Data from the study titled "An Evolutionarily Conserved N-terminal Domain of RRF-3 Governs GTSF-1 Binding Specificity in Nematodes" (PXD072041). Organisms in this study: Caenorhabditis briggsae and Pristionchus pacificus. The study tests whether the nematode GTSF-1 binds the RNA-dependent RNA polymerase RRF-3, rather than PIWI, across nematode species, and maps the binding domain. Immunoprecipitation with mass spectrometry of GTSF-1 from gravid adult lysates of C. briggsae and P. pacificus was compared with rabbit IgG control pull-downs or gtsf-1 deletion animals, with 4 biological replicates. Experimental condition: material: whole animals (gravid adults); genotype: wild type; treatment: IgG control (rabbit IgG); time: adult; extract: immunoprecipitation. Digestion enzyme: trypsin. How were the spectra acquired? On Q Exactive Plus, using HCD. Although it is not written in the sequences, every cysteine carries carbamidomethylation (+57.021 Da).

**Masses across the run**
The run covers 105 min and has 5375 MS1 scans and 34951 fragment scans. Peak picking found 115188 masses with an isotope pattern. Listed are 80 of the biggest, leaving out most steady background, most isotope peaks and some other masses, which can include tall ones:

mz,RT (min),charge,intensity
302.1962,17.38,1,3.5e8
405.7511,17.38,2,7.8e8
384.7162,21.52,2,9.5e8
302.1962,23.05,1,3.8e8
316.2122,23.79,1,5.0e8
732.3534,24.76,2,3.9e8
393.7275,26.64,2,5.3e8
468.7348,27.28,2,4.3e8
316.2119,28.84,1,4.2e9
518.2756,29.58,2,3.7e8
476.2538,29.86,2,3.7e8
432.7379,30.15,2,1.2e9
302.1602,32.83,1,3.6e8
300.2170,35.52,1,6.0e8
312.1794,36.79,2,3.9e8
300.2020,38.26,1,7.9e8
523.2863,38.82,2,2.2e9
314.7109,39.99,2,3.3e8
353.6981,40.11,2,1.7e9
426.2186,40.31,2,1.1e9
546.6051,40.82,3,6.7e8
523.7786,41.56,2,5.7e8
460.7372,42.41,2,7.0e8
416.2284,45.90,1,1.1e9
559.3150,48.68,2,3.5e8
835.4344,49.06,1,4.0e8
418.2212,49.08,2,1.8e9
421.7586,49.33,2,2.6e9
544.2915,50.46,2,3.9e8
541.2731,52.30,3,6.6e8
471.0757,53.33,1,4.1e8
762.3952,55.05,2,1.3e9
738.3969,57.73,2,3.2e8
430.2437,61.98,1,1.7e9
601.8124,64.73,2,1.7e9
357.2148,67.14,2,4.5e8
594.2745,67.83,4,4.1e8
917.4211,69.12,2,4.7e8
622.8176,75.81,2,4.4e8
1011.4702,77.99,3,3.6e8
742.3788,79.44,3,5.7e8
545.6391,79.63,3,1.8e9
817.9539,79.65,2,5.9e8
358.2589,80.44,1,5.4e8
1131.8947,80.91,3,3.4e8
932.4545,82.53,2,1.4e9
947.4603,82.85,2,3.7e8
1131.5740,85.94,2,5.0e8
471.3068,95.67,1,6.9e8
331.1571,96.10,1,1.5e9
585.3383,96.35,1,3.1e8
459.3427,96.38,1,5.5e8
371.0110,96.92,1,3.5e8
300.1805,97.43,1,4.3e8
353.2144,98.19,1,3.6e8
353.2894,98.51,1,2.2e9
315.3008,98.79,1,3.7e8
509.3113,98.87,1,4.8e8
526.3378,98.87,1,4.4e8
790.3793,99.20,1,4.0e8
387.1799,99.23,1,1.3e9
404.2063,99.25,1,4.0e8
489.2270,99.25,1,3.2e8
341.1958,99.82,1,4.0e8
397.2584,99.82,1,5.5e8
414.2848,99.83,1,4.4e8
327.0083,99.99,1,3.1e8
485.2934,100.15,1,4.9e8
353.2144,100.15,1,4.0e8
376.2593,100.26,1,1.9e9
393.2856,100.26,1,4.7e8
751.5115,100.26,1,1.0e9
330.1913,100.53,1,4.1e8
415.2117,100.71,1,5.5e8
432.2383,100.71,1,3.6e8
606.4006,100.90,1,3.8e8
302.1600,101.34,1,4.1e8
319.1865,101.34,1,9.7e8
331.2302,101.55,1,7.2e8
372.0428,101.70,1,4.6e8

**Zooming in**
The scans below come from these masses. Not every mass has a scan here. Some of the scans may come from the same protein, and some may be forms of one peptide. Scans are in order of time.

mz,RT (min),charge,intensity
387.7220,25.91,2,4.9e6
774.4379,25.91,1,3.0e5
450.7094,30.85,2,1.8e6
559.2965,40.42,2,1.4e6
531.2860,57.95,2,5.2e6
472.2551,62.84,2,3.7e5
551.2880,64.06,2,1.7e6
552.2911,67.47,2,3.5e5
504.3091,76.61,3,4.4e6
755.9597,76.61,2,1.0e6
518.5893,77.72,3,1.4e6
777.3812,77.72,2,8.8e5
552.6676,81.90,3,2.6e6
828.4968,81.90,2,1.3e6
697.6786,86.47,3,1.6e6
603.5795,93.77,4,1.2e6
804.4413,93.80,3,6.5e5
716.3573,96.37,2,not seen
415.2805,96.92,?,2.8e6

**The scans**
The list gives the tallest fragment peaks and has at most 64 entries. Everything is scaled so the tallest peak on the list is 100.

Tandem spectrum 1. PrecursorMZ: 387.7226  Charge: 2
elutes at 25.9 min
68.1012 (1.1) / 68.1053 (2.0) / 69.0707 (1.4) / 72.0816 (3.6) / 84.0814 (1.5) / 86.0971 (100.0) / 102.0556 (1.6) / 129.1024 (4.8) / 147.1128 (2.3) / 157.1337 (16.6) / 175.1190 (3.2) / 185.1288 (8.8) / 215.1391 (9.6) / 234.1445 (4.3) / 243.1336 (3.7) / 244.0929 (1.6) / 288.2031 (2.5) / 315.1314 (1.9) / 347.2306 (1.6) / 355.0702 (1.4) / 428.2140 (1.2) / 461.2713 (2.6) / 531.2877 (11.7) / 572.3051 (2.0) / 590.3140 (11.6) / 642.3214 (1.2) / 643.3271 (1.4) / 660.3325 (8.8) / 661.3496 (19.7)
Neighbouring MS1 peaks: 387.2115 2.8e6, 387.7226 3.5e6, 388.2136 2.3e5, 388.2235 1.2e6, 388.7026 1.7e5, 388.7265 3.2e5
What each peak is:
147.11	y_1 +K
234.14	y_2 +S
347.23	y_3 +L
461.27	y_4 +N
590.31	y_5 +E
661.35	y_6 +A
185.13	b_2 +LA
428.21	b_4 +EN
129.10	y_1-H2O
572.31	y_5-H2O
157.13	a_2
244.09	int(EN)
315.13	int(AEN)
84.08	immonium K-NH3
86.10	immonium L/I
102.06	immonium E
Best hit: LAENLSK - 0.95
From: Isocitrate dehydrogenase [NADP] (WBGene00093731, A0A454Y1E7, Pristionchus pacificus)

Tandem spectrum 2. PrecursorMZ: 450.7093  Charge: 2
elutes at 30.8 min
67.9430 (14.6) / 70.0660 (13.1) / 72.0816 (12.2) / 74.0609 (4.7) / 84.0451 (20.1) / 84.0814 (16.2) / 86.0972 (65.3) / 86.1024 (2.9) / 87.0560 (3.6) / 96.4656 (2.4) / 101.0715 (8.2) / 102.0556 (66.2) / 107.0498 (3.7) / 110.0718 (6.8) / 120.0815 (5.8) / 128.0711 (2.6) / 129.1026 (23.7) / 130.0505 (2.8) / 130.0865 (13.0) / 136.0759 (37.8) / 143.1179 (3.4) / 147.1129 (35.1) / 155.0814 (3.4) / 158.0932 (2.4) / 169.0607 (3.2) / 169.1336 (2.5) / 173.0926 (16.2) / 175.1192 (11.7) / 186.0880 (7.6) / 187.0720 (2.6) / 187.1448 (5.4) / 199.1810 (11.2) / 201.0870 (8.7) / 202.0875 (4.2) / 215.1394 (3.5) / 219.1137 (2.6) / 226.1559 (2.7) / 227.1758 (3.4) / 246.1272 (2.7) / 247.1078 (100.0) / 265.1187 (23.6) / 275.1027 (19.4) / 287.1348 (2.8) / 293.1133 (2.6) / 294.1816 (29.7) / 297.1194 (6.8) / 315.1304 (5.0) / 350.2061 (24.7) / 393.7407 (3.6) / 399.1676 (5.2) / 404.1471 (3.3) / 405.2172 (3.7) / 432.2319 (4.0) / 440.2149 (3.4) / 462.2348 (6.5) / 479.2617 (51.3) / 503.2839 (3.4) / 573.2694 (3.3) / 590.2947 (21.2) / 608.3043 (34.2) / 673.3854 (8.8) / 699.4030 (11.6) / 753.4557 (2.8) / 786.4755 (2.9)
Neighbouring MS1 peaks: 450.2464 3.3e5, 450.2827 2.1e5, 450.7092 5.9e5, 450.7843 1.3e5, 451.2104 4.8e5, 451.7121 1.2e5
What each peak is:
147.11	y_1 +K
294.18	y_2 +F
479.26	y_4 +GQ
608.30	y_5 +E
293.11	b_2 +EY
129.10	y_1-H2O
130.09	y_1-NH3
405.22	y_3-NH3
462.23	y_4-NH3
590.29	y_5-H2O
275.10	b_2-H2O
404.15	b_3-H2O
102.06	a_1
265.12	a_2
158.09	int(GQ-CO)
169.06	int(EG-H2O)
186.09	int(GQ)
187.07	int(EG)
297.12	int(EGQ-H2O)
315.13	int(EGQ)
84.05	immonium E-H2O
84.08	immonium K-NH3
101.07	immonium Q
120.08	immonium F
136.08	immonium Y
Best hit: EYEGQFK - 0.60
From: Isocitrate dehydrogenase [NADP] (WBGene00093731, A0A454Y1E7, Pristionchus pacificus), if the peptide is right

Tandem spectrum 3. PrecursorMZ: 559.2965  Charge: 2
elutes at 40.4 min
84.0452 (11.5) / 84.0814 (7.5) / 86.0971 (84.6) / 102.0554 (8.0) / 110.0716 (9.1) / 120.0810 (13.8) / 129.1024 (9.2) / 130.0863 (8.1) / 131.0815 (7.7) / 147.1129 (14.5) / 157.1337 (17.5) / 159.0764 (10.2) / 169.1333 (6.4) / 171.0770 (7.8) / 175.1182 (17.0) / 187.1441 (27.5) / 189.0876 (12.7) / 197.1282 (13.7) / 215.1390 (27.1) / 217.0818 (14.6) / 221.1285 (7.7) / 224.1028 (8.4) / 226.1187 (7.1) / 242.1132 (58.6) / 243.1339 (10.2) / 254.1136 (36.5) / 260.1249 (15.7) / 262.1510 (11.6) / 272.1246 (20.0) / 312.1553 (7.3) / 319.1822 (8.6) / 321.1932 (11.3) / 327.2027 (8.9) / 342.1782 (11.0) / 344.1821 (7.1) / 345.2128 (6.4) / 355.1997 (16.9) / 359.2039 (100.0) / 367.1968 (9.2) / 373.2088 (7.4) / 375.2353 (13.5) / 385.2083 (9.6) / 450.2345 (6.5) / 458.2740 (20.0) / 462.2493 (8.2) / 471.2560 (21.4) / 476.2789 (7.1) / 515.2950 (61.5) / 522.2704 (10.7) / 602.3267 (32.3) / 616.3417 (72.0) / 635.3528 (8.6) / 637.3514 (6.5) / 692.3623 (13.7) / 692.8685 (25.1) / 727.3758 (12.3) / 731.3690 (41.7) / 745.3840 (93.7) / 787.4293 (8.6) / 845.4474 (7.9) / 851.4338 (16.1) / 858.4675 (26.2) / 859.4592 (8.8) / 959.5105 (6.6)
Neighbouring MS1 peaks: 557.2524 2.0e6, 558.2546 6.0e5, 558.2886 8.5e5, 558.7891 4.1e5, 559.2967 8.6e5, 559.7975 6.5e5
What each peak is:
147.11	y_1 +K
476.28	y_5
745.38	y_8 +GDP
858.47	y_9 +I
959.51	y_10 +T
159.08	b_2 +AS
260.12	b_3 +T
373.21	b_4 +I
129.10	y_1-H2O
130.09	y_1-NH3
458.27	y_5-H2O
727.38	y_8-H2O
471.26	y_10-H2O++
242.11	b_3-H2O
355.20	b_4-H2O
131.08	a_2
345.21	a_4
84.08	immonium K-NH3
86.10	immonium L/I
Best hit: ASTIGDPGKGSK - 0.80
From: Tyrosine-protein kinase (WBGene00099311, A0A2A6C567, Pristionchus pacificus), if the peptide is right

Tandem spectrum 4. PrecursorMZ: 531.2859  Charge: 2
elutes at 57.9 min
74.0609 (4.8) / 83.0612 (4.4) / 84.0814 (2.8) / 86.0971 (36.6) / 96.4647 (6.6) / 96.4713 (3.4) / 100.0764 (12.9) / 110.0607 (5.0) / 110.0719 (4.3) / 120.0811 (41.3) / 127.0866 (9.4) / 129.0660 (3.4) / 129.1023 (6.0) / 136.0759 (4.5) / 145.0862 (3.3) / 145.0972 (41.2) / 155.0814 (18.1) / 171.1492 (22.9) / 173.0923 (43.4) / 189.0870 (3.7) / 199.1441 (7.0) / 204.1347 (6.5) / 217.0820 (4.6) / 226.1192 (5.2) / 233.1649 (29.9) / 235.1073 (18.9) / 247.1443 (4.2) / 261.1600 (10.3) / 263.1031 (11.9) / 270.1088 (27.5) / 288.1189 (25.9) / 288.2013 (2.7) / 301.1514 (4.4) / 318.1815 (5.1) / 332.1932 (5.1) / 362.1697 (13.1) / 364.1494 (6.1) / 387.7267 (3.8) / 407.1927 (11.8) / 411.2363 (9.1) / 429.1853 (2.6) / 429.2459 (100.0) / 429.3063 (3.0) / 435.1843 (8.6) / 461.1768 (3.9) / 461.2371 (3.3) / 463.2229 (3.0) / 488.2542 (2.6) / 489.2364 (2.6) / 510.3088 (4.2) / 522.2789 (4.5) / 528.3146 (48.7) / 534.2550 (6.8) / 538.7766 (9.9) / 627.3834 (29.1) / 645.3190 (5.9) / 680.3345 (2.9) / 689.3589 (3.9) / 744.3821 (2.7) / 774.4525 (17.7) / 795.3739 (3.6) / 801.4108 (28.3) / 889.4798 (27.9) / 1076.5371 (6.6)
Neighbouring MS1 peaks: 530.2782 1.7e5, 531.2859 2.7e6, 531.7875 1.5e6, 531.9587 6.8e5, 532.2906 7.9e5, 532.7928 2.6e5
What each peak is:
204.13	y_2 +GK
332.19	y_4 +GA
429.25	y_5 +P
528.31	y_6 +V
627.38	y_7 +V
774.45	y_8 +F
387.73	y_8++
889.48	y_9 +D
173.09	b_2 +AT
288.12	b_3 +D
435.18	b_4 +F
534.26	b_5 +V
129.10	y_1-H2O
155.08	b_2-H2O
270.11	b_3-H2O
145.10	a_2
407.19	a_4
522.28	precursor-H2O++
129.07	int(GA)
171.15	int(VV-CO)
189.09	int(TD-CO)
199.14	int(VV)
217.08	int(TD)
226.12	int(PGA)
235.11	int(DF-CO)
247.14	int(FV)
263.10	int(DF)
362.17	int(DFV)
364.15	int(TDF)
461.24	int(DFVV)
463.22	int(TDFV)
74.06	immonium T
84.08	immonium K-NH3
120.08	immonium F
Best hit: ATDFVVPGAGK - 0.99
From: Isocitrate dehydrogenase [NADP] (WBGene00093731, A0A454Y1E7, Pristionchus pacificus)

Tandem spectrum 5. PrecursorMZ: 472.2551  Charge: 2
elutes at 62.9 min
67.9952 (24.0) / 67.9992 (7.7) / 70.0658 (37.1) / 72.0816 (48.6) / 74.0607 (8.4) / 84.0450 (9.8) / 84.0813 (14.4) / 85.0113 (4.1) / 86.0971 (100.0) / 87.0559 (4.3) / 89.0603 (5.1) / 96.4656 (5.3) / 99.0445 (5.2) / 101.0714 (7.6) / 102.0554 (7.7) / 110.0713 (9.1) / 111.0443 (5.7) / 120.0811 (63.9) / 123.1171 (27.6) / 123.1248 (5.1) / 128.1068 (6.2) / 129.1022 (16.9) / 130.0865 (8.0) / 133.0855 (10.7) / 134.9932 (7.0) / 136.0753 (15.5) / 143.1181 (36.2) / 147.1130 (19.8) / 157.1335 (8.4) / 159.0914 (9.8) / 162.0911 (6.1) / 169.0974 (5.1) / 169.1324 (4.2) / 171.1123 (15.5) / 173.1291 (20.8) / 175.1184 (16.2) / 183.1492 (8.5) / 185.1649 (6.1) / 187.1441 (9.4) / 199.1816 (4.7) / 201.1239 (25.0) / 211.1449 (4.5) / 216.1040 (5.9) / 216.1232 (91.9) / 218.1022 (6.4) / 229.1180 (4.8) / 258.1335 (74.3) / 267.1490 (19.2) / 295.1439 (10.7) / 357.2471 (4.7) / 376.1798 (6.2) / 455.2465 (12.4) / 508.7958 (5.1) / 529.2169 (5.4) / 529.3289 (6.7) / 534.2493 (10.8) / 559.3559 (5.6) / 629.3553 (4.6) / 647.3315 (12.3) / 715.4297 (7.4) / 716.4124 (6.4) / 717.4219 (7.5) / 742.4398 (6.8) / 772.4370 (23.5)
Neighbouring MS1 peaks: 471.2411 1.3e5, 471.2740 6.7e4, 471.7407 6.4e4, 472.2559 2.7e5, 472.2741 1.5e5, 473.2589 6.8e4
What each peak is: no assignments
Best hit: unassigned

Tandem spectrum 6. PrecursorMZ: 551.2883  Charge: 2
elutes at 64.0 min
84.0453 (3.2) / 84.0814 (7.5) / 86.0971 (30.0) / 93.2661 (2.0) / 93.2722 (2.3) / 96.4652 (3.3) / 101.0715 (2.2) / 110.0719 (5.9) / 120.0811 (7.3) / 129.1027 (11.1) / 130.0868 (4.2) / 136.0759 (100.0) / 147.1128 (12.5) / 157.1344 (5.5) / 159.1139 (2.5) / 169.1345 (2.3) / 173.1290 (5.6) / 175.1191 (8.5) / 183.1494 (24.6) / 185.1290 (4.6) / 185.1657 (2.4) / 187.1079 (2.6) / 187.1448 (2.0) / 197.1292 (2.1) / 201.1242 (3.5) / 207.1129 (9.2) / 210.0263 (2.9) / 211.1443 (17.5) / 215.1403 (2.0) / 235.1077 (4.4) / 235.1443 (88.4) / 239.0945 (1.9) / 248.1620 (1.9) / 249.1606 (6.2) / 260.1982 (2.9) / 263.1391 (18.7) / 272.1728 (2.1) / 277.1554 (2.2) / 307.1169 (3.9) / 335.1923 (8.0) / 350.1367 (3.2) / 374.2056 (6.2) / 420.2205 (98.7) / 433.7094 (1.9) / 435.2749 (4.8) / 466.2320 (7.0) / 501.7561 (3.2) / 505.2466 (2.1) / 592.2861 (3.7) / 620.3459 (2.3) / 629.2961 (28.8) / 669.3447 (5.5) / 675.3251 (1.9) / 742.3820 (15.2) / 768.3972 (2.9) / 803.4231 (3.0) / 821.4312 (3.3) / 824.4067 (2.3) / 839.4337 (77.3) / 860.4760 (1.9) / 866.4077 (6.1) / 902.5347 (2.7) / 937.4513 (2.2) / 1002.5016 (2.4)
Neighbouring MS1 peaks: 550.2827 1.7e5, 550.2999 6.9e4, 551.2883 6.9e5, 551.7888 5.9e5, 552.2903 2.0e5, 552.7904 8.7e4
What each peak is:
147.11	y_1 +K
248.16	y_2 +T
335.19	y_3 +S
466.23	y_4 +M
629.30	y_5 +Y
742.38	y_6 +L
839.43	y_7 +P
420.22	y_7++
1002.50	y_8 +Y
501.76	y_8++
263.14	b_2 +VY
129.10	y_1-H2O
130.09	y_1-NH3
821.43	y_7-H2O
937.45	b_8-H2O
235.14	a_2
183.15	int(PL-CO)
211.14	int(PL)
249.16	int(LY-CO)
277.16	int(LY)
374.21	int(YPL)
505.25	int(PLYM)
84.08	immonium K-NH3
86.10	immonium L/I
136.08	immonium Y
Best hit: VYPLYMSTK - 0.99
From: Isocitrate dehydrogenase [NADP] (WBGene00093731, A0A454Y1E7, Pristionchus pacificus)

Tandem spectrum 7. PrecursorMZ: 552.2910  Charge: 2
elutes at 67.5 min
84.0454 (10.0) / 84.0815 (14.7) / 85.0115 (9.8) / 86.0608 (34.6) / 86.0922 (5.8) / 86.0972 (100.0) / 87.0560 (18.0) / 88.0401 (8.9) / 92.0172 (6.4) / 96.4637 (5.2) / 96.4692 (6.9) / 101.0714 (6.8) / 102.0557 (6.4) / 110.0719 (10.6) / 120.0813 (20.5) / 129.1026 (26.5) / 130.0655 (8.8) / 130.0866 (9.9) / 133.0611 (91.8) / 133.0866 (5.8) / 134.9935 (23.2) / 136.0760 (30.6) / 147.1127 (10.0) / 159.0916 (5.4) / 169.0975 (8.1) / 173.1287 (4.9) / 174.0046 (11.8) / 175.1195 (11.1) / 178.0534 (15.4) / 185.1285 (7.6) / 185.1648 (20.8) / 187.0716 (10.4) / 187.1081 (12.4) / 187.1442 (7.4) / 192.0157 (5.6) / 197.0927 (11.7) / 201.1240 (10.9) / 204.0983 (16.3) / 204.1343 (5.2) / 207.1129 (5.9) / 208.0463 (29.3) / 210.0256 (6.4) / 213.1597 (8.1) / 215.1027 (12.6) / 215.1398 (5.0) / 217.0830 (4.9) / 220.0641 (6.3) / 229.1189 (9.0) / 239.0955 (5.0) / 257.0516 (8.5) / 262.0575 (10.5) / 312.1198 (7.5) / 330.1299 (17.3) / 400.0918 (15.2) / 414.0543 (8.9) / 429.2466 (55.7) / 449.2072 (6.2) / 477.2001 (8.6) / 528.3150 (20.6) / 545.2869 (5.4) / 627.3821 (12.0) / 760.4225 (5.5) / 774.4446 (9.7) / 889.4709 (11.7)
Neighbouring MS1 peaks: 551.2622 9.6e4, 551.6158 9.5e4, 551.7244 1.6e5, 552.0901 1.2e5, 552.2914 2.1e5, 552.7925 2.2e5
Relative to scan 4, this peptide measures about 42.01 Da heavier. Shared peaks include that scan's y_2, y_5, y_6, y_7, y_8 and y_9. Shifted by that mass: scan 4's b_2 to 215.10, b_3 to 330.13, b_4 to 477.20.
What each peak is:
147.11	y_1 +K
204.13	y_2 +G
429.25	y_5 +PGA
528.32	y_6 +V
627.38	y_7 +V
774.44	y_8 +F
889.47	y_9 +D
215.10	b_2 +[+42.0106]-AT
330.13	b_3 +D
477.20	b_4 +F
129.10	y_1-H2O
130.09	y_1-NH3
197.09	b_2-H2O
312.12	b_3-H2O
86.06	a_1
187.11	a_2
84.08	immonium K-NH3
88.04	immonium D
120.08	immonium F
Best hit: [+42.0106]-ATDFVVPGAGK - 0.85
From: Isocitrate dehydrogenase [NADP] (WBGene00093731, A0A454Y1E7, Pristionchus pacificus)

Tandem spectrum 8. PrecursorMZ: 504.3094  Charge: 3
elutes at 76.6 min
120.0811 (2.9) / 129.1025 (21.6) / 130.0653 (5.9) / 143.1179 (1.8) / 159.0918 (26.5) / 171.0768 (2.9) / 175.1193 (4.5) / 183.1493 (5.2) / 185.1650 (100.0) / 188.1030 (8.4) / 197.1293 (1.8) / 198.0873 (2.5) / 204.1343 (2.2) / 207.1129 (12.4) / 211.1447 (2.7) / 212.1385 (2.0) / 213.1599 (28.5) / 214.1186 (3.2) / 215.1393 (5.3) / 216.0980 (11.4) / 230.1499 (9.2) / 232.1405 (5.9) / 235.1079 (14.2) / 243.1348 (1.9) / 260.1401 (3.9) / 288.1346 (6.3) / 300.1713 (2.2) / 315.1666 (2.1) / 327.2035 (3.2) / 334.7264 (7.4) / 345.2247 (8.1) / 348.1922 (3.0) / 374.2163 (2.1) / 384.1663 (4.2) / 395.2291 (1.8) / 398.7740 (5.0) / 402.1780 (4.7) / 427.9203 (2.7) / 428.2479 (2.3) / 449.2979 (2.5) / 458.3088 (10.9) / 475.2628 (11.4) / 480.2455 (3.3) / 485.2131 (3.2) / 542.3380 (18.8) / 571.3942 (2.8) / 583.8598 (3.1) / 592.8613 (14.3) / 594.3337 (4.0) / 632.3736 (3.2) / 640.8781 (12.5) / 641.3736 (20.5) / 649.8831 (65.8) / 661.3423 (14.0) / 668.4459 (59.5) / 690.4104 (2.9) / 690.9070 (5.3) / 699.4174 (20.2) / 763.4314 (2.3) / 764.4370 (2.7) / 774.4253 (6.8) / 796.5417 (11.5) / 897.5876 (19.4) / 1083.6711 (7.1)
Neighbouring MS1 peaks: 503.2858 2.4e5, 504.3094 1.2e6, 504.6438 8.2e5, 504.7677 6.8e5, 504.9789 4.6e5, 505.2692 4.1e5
What each peak is:
175.12	y_1 +R
232.14	y_2 +G
345.22	y_3 +I
458.31	y_4 +I
571.39	y_5 +I
668.45	y_6 +P
334.73	y_6++
796.54	y_7 +K
398.77	y_7++
897.59	y_8 +T
449.30	y_8++
1083.67	y_9 +W
542.34	y_9++
592.86	y_10++ +T
649.88	y_11++ +N
699.42	y_12++ +V
213.16	b_2 +LV
327.20	b_3 +N
428.25	b_4 +T
640.88	y_11-H2O++
641.37	y_11-NH3++
690.41	y_12-H2O++
690.91	y_12-NH3++
185.17	a_2
183.15	int(PI-CO)
188.10	int(NT-CO)
198.09	int(NT-H2O)
211.14	int(PI)
212.14	int(TK-H2O)
214.12	int(VN)
216.10	int(NT)
230.15	int(TK)
260.14	int(TW-CO)
288.13	int(TW)
315.17	int(VNT)
384.17	int(NTW-H2O)
402.18	int(NTW)
159.09	immonium W
Best hit: LVNTWTKPIIIGR - 0.99
From: Isocitrate dehydrogenase [NADP] (WBGene00093731, A0A454Y1E7, Pristionchus pacificus)
Probable co-eluting peptide: SFLWTAAGR, charge 2, m/z 504.77; its peaks: b_2 235.11, b_3 348.19, y_4 374.22, y_5 475.26, y_6 661.34, y_7 774.43

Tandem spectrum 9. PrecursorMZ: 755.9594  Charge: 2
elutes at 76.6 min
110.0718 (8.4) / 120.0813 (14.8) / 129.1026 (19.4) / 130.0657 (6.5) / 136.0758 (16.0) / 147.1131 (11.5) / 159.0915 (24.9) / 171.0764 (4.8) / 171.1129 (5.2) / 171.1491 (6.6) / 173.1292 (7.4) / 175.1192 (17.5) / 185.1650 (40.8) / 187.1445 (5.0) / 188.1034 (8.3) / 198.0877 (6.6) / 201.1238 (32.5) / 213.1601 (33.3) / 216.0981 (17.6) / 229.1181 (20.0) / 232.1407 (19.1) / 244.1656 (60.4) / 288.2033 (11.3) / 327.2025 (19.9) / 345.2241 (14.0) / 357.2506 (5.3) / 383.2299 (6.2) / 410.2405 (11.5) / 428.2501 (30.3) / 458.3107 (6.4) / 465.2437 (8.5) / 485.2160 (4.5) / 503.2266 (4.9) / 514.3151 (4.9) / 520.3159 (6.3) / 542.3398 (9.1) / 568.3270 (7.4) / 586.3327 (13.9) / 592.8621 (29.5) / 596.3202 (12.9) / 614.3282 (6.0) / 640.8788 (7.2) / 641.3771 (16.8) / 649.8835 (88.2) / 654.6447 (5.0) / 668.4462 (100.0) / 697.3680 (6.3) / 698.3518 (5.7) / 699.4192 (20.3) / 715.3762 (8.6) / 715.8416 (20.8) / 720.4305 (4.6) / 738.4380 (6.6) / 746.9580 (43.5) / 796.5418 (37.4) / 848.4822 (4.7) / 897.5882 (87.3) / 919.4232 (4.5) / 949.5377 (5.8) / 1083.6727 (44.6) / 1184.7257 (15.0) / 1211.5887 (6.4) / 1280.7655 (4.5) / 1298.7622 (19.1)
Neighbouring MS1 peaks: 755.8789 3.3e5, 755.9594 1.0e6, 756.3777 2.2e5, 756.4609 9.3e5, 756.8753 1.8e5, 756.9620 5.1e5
The same neutral mass as scan 8, in a different charge state and at about the same time. Recurring here: scan 8's y_6, y_7, y_8, y_9, y_9++, y_10++, y_11++ and y_12++.
What each peak is:
175.12	y_1 +R
232.14	y_2 +G
345.22	y_3 +I
458.31	y_4 +I
668.45	y_6 +PI
796.54	y_7 +K
897.59	y_8 +T
1083.67	y_9 +W
542.34	y_9++
1184.73	y_10 +T
592.86	y_10++
1298.76	y_11 +N
649.88	y_11++
699.42	y_12++ +V
213.16	b_2 +LV
327.20	b_3 +N
428.25	b_4 +T
614.33	b_5 +W
715.38	b_6 +T
640.88	y_11-H2O++
641.38	y_11-NH3++
410.24	b_4-H2O
596.32	b_5-H2O
697.37	b_6-H2O
698.35	b_6-NH3
185.17	a_2
586.33	a_5
746.96	precursor-H2O++
171.11	int(IG)
188.10	int(NT-CO)
198.09	int(NT-H2O)
216.10	int(NT)
503.23	int(NTWT)
159.09	immonium W
Best hit: LVNTWTKPIIIGR - 0.99
From: Isocitrate dehydrogenase [NADP] (WBGene00093731, A0A454Y1E7, Pristionchus pacificus)
Probable co-eluting peptide: DIADM[+15.9949]TQSIYIPK, charge 2, m/z 755.88; its peaks: y_1 147.11, b_2 229.12, y_2 244.17, y_3 357.25, y_4 520.32, y_6 720.43, y_8 949.54

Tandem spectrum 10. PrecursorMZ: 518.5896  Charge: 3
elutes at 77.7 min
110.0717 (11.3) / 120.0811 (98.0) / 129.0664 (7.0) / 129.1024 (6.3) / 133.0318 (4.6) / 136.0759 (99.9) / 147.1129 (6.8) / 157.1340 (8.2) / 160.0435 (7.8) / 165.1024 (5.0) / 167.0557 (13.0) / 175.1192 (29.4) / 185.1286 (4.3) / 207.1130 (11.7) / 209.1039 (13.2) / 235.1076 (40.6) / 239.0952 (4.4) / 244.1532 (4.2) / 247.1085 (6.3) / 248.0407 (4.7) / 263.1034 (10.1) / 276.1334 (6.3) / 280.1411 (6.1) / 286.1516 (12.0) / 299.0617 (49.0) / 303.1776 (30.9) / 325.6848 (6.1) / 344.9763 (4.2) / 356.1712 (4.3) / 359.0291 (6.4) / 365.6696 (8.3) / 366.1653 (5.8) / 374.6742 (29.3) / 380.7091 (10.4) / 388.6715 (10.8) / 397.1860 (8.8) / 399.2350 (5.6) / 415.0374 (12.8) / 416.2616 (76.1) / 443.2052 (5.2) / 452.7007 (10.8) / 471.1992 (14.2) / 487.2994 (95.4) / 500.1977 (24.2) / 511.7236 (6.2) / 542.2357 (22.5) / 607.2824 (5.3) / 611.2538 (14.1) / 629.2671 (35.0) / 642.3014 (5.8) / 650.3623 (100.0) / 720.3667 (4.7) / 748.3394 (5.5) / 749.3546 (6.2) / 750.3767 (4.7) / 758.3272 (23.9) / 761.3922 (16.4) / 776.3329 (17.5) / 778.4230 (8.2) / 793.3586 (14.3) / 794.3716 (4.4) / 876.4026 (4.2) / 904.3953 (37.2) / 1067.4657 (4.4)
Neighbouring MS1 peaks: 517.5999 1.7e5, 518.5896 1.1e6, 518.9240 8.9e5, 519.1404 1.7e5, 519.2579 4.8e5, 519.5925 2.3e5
What each peak is:
175.12	y_1 +R
303.18	y_2 +Q
416.26	y_3 +L
487.30	y_4 +A
244.15	y_4++
650.36	y_5 +Y
325.68	y_5++
778.42	y_6 +Q
263.10	b_2 +DF
471.20	b_4 +AH
542.24	b_5 +A
629.27	b_6 +S
776.33	b_7 +F
388.67	b_7++
904.40	b_8 +Q
452.70	b_8++
1067.47	b_9 +Y
286.15	y_2-NH3
399.24	y_3-NH3
761.39	y_6-NH3
611.25	b_6-H2O
758.33	b_7-H2O
235.11	a_2
443.21	a_4
748.34	a_7
876.40	a_8
157.13	int(AL-CO)
185.13	int(AL)
209.10	int(AH)
276.13	int(FQ)
280.14	int(AHA)
356.17	int(FAH)
110.07	immonium H
120.08	immonium F
136.08	immonium Y
Best hit: DFAHASFQYALQR - 0.99
From: Isocitrate dehydrogenase [NADP] (WBGene00093731, A0A454Y1E7, Pristionchus pacificus)

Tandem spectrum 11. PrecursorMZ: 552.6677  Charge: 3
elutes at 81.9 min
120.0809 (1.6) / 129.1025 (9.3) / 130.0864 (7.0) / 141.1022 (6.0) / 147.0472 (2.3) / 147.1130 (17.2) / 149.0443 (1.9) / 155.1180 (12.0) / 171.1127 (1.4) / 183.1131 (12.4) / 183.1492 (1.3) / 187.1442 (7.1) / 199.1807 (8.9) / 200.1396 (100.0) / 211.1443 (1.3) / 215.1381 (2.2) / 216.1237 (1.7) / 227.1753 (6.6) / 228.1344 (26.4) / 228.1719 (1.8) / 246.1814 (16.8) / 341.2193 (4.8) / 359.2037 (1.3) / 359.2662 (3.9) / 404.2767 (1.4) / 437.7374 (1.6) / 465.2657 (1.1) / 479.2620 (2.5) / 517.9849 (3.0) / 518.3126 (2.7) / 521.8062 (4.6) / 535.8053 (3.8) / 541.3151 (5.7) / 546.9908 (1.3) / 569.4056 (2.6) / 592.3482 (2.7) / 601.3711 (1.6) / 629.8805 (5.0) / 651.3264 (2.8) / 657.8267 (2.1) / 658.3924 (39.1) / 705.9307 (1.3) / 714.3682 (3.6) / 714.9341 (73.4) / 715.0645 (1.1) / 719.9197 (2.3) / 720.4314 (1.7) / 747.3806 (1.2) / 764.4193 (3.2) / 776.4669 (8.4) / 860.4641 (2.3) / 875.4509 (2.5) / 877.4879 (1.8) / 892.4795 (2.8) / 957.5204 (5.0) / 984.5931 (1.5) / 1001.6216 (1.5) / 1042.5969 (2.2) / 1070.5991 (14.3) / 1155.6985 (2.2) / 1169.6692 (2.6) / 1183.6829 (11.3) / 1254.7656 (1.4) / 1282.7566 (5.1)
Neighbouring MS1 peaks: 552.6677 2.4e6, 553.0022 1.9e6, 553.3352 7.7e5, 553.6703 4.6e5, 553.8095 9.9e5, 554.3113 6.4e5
What each peak is:
147.11	y_1 +K
246.18	y_2 +V
359.27	y_3 +I
569.41	y_5 +PI
1001.62	y_8 +FRE
601.37	y_10++ +TV
629.88	y_11++ +G
658.39	y_12++ +G
714.93	y_13++ +L
228.13	b_2 +NI
341.22	b_3 +L
129.10	y_1-H2O
130.09	y_1-NH3
228.17	y_2-H2O
984.59	y_8-NH3
705.93	y_13-H2O++
200.14	a_2
546.99	precursor-NH3+++
171.11	int(LG)
183.15	int(PI-CO)
199.18	int(IL-CO)
211.14	int(PI)
227.18	int(IL)
120.08	immonium F
Best hit: NILGGTVFREPIIVK - 0.99
From: Isocitrate dehydrogenase [NADP] (WBGene00093731, A0A454Y1E7, Pristionchus pacificus)

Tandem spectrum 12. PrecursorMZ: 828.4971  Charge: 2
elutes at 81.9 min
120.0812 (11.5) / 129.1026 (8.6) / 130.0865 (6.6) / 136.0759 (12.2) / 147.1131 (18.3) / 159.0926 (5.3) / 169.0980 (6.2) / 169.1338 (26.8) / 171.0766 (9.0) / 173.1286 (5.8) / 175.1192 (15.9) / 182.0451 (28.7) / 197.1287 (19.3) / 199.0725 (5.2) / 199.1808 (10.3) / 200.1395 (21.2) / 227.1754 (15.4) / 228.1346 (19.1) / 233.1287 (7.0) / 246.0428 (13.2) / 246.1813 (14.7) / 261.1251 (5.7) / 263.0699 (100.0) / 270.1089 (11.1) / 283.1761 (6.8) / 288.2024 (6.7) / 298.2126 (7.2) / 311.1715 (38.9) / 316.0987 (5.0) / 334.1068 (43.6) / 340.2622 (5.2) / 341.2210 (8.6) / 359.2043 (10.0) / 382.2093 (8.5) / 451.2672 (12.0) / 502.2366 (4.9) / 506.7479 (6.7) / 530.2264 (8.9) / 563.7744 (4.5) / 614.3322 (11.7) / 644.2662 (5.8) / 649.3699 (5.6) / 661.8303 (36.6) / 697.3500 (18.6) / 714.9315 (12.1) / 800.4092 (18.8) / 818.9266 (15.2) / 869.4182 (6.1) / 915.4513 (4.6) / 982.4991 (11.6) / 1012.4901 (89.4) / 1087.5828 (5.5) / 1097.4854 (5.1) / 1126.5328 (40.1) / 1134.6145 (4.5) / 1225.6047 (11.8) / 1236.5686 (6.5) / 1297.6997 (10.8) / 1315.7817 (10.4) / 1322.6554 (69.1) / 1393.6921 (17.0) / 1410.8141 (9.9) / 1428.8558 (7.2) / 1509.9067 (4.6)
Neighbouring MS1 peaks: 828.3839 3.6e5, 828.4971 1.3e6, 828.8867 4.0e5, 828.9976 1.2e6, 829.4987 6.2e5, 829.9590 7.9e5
The same neutral mass as scan 11, at another charge and at about the same time. Recurring here: scan 11's b_2, b_3, y_1, y_2 and y_13++.
What each peak is:
147.11	y_1 +K
246.18	y_2 +V
1315.78	y_12
1428.86	y_13 +L
714.93	y_13++
228.13	b_2 +NI
341.22	b_3 +L
1087.58	b_10
649.37	b_12++ +PI
1410.81	b_13 +I
1509.91	b_14 +V
129.10	y_1-H2O
130.09	y_1-NH3
200.14	a_2
120.08	immonium F
Best hit: NILGGTVFREPIIVK - 0.90
From: Isocitrate dehydrogenase [NADP] (WBGene00093731, A0A454Y1E7, Pristionchus pacificus)
Probable co-eluting peptide: DM[+15.9949]APVNPDWYYIR, charge 2, m/z 828.38; its peaks: y_1 175.12, b_2 263.07, y_2 288.20, b_3 334.11, y_3 451.27, b_5 530.23, y_4 614.33, y_5 800.41, y_7 1012.49, y_8 1126.53, y_9 1225.60, y_10 1322.66, y_11 1393.69

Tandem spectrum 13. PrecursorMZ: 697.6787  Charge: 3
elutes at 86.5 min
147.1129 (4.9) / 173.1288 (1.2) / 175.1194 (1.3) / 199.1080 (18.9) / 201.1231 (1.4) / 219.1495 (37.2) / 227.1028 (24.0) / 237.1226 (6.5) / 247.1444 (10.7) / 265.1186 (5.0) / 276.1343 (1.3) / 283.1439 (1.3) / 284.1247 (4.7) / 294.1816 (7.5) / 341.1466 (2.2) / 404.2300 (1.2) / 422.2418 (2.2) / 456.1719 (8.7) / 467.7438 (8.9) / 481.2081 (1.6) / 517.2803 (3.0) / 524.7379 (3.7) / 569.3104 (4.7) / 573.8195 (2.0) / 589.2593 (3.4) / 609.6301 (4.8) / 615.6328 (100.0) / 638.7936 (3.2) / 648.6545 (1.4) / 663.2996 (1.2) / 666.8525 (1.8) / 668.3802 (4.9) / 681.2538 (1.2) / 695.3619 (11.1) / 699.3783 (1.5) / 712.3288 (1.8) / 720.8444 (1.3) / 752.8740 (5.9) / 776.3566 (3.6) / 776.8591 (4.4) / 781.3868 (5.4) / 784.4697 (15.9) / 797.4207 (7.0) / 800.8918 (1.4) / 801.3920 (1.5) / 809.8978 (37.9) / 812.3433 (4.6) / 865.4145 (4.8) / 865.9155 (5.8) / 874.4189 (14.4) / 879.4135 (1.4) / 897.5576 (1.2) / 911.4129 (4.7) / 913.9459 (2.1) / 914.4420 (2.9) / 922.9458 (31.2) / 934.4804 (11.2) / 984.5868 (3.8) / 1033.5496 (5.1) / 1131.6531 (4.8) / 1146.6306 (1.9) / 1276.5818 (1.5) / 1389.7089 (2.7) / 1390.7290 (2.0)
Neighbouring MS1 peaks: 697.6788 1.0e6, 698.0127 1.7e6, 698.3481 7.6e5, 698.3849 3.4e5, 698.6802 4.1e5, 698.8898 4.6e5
What each peak is:
147.11	y_1 +K
294.18	y_2 +F
422.24	y_3 +Q
569.31	y_4 +F
668.38	y_5 +V
797.42	y_6 +E
934.48	y_7 +H
467.74	y_7++
1033.55	y_8 +V
517.28	y_8++
1146.63	y_9 +I
573.82	y_9++
666.85	y_11++ +GE
1389.71	y_12 +G
695.36	y_12++
752.87	y_13++ +N[+0.9840]
781.39	y_14++ +G
809.90	y_15++ +G
874.42	y_16++ +E
922.95	y_17++ +P
615.63	y_17+++
648.65	y_18+++ +V
247.14	b_2 +FV
712.33	b_14++
404.23	y_3-H2O
800.89	y_15-H2O++
801.39	y_15-NH3++
865.41	y_16-H2O++
913.95	y_17-H2O++
219.15	a_2
199.11	int(PE-CO)
227.10	int(PE)
276.13	int(FQ)
284.12	int(PEG)
341.15	int(PEGG)
456.17	int(PEGGN[+0.9840])
865.92	y_16-H2O++ isotope
914.44	y_17-H2O++ isotope
Best hit: FVPEGGN[+0.9840]GGEIVHEVFQFK - 0.99
From: Isocitrate dehydrogenase [NADP] (WBGene00093731, A0A454Y1E7, Pristionchus pacificus)

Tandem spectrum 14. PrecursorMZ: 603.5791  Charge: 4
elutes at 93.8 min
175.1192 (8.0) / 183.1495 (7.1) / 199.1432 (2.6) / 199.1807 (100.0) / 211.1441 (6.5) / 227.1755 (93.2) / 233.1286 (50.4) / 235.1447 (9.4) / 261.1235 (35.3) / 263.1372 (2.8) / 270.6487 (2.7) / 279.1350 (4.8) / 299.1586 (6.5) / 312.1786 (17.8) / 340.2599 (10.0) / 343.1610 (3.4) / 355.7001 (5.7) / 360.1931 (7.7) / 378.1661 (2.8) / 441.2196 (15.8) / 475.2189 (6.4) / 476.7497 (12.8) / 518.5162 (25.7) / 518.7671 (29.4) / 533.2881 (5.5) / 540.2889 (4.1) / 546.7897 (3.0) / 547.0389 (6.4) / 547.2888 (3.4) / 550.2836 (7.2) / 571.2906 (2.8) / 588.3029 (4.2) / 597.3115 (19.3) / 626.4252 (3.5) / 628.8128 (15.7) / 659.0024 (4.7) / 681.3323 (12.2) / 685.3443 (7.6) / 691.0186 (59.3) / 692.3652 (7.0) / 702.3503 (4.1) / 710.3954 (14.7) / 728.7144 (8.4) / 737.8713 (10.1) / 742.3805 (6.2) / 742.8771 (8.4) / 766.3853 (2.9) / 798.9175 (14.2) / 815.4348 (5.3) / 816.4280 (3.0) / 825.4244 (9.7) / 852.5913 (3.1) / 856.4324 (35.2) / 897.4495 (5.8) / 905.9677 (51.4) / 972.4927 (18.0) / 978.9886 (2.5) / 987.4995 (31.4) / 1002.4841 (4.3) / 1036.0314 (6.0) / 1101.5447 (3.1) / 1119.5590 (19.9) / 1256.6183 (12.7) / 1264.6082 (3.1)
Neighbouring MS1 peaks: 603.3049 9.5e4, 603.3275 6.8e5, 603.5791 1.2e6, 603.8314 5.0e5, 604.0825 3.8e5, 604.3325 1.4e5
What each peak is:
175.12	y_1 +R
312.18	y_2 +H
441.22	y_3 +E
540.29	y_4 +V
270.65	y_4++
597.31	y_5 +G
299.16	y_5++
710.40	y_6 +L
355.70	y_6++
825.42	y_7 +D
972.49	y_8 +F
1119.56	y_9 +F
1256.62	y_10 +H
628.81	y_10++
742.38	y_12++ +NI
798.92	y_13++ +L
856.43	y_14++ +D
571.29	y_14+++
905.97	y_15++ +V
987.50	y_16++ +Y
1036.03	y_17++ +P
691.02	y_17+++
518.52	y_17++++
728.71	y_18+++ +L
546.79	y_18++++
227.18	b_2 +LI
340.26	b_3 +L
1101.54	y_9-H2O
897.45	y_15-NH3++
978.99	y_16-NH3++
199.18	a_2
183.15	int(LP-CO)
211.14	int(LP)
233.13	int(PY-CO)
235.14	int(YV-CO)
261.12	int(PY)
263.14	int(YV)
343.16	int(DLN)
360.19	int(PYV)
378.17	int(YVD)
475.22	int(PYVD)
588.30	int(PYVDL)
702.35	int(PYVDLN)
518.77	y_17++++ isotope
547.04	y_18++++ isotope
547.29	y_18++++ 2nd isotope
742.88	y_12++ isotope
Best hit: LILPYVDLNIHFFDLGVEHR via the M+1 peak - 0.65 or LILPYVDLNLHFFDLGVEHR via the M+1 peak - 0.35
From: Isocitrate dehydrogenase [NADP] (WBGene00093731, A0A454Y1E7, Pristionchus pacificus)

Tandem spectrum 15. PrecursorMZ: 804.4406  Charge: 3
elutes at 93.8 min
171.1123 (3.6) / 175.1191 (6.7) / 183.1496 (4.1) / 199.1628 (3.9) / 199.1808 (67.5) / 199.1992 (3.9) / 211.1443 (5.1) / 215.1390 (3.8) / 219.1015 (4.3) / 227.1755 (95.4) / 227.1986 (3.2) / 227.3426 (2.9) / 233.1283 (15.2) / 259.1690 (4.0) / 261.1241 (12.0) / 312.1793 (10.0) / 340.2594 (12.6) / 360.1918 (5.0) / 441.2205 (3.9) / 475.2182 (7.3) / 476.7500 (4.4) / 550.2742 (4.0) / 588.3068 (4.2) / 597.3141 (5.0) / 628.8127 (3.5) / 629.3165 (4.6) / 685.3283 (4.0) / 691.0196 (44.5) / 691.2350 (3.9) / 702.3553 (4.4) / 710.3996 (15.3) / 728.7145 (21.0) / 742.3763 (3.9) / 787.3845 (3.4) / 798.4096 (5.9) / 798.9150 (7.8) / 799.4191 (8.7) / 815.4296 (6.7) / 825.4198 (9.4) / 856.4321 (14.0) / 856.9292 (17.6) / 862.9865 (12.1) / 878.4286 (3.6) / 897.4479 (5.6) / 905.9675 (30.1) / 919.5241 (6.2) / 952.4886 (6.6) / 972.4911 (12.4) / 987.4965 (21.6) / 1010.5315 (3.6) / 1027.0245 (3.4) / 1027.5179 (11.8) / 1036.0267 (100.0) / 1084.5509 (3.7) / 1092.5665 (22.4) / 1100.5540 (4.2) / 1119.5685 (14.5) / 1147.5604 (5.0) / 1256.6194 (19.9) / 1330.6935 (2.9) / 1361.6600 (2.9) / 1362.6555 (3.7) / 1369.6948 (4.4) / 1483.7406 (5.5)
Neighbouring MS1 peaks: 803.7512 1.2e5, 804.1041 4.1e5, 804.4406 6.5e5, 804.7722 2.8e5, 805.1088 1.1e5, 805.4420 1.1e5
What each peak is:
175.12	y_1 +R
312.18	y_2 +H
441.22	y_3 +E
597.31	y_5 +GV
710.40	y_6 +L
825.42	y_7 +D
972.49	y_8 +F
1119.57	y_9 +F
1256.62	y_10 +H
628.81	y_10++
1369.69	y_11 +I
1483.74	y_12 +N
742.38	y_12++
798.92	y_13++ +L
856.43	y_14++ +D
905.97	y_15++ +V
987.50	y_16++ +Y
1036.03	y_17++ +P
691.02	y_17+++
1092.57	y_18++ +L
728.71	y_18+++
227.18	b_2 +LI
340.26	b_3 +L
897.45	y_15-NH3++
1027.02	y_17-H2O++
1027.52	y_17-NH3++
199.18	a_2
171.11	int(LG)
183.15	int(LP-CO)
211.14	int(LP)
233.13	int(PY-CO)
261.12	int(PY)
360.19	int(PYV)
475.22	int(PYVD)
588.31	int(PYVDL)
629.32	y_10++ isotope
799.42	y_13++ isotope
856.93	y_14++ isotope
Best hit: LILPYVDLNIHFFDLGVEHR via the M+1 peak - 0.65 or LILPYVDLNLHFFDLGVEHR via the M+1 peak - 0.35
From: Isocitrate dehydrogenase [NADP] (WBGene00093731, A0A454Y1E7, Pristionchus pacificus)

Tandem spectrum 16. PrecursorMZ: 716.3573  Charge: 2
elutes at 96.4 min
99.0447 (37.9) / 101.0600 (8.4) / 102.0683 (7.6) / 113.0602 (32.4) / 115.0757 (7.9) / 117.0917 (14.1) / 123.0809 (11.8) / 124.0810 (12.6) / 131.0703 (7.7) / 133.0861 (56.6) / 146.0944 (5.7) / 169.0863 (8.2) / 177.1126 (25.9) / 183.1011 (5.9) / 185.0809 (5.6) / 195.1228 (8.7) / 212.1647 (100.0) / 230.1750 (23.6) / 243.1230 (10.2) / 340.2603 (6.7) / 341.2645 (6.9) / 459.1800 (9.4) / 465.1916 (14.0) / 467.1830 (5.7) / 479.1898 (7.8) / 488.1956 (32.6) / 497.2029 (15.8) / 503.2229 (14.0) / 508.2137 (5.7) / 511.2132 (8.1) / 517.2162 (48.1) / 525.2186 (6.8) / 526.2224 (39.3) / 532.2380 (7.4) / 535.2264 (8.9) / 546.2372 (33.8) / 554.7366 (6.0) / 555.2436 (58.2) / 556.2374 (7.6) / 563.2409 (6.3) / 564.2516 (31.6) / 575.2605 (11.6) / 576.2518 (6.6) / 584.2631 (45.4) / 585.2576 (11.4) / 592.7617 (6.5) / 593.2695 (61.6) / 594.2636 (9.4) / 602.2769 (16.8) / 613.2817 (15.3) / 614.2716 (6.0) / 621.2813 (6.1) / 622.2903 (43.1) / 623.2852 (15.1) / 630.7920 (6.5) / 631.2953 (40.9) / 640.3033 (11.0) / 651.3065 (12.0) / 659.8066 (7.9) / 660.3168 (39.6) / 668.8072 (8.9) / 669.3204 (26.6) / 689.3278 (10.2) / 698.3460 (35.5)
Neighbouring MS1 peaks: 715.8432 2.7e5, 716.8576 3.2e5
What each peak is: no assignments
Best hit: none found

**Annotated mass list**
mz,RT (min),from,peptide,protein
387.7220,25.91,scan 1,LAENLSK,Isocitrate dehydrogenase [NADP] (A0A454Y1E7)
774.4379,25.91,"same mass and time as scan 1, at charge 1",LAENLSK,Isocitrate dehydrogenase [NADP] (A0A454Y1E7)
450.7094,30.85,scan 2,EYEGQFK (uncertain),"Isocitrate dehydrogenase [NADP] (A0A454Y1E7), if the peptide is right"
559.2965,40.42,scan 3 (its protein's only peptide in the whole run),ASTIGDPGKGSK (uncertain),"Tyrosine-protein kinase (A0A2A6C567), if the peptide is right (rests on one peptide)"
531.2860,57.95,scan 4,ATDFVVPGAGK,Isocitrate dehydrogenase [NADP] (A0A454Y1E7)
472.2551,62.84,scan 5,unlabelled,-
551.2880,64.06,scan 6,VYPLYMSTK,Isocitrate dehydrogenase [NADP] (A0A454Y1E7)
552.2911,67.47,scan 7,[+42.0106]-ATDFVVPGAGK,Isocitrate dehydrogenase [NADP] (A0A454Y1E7)
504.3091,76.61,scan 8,LVNTWTKPIIIGR,Isocitrate dehydrogenase [NADP] (A0A454Y1E7)
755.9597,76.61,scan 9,LVNTWTKPIIIGR,Isocitrate dehydrogenase [NADP] (A0A454Y1E7)
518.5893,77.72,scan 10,DFAHASFQYALQR,Isocitrate dehydrogenase [NADP] (A0A454Y1E7)
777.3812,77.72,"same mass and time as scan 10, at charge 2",DFAHASFQYALQR,Isocitrate dehydrogenase [NADP] (A0A454Y1E7)
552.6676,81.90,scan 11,NILGGTVFREPIIVK,Isocitrate dehydrogenase [NADP] (A0A454Y1E7)
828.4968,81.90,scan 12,NILGGTVFREPIIVK,Isocitrate dehydrogenase [NADP] (A0A454Y1E7)
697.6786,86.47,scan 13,FVPEGGN[+0.9840]GGEIVHEVFQFK,Isocitrate dehydrogenase [NADP] (A0A454Y1E7)
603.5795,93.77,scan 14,LILPYVDLNIHFFDLGVEHR via the M+1 peak (I or L uncertain),Isocitrate dehydrogenase [NADP] (A0A454Y1E7)
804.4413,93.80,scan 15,LILPYVDLNIHFFDLGVEHR via the M+1 peak (I or L uncertain),Isocitrate dehydrogenase [NADP] (A0A454Y1E7)
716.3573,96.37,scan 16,unlabelled,-
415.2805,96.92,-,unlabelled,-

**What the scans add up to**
- Scans 1, 4, 6, 7, 8, 9, 10, 11, 12, 13, 14 and 15: 8 peptides of Isocitrate dehydrogenase [NADP] (WBGene00093731, A0A454Y1E7, Pristionchus pacificus). These scans cover residues 29-48, 100-114, 119-131, 140-150, 155-173, 190-211 and 399-405 of its 410 residues. Scan 2 may belong here too.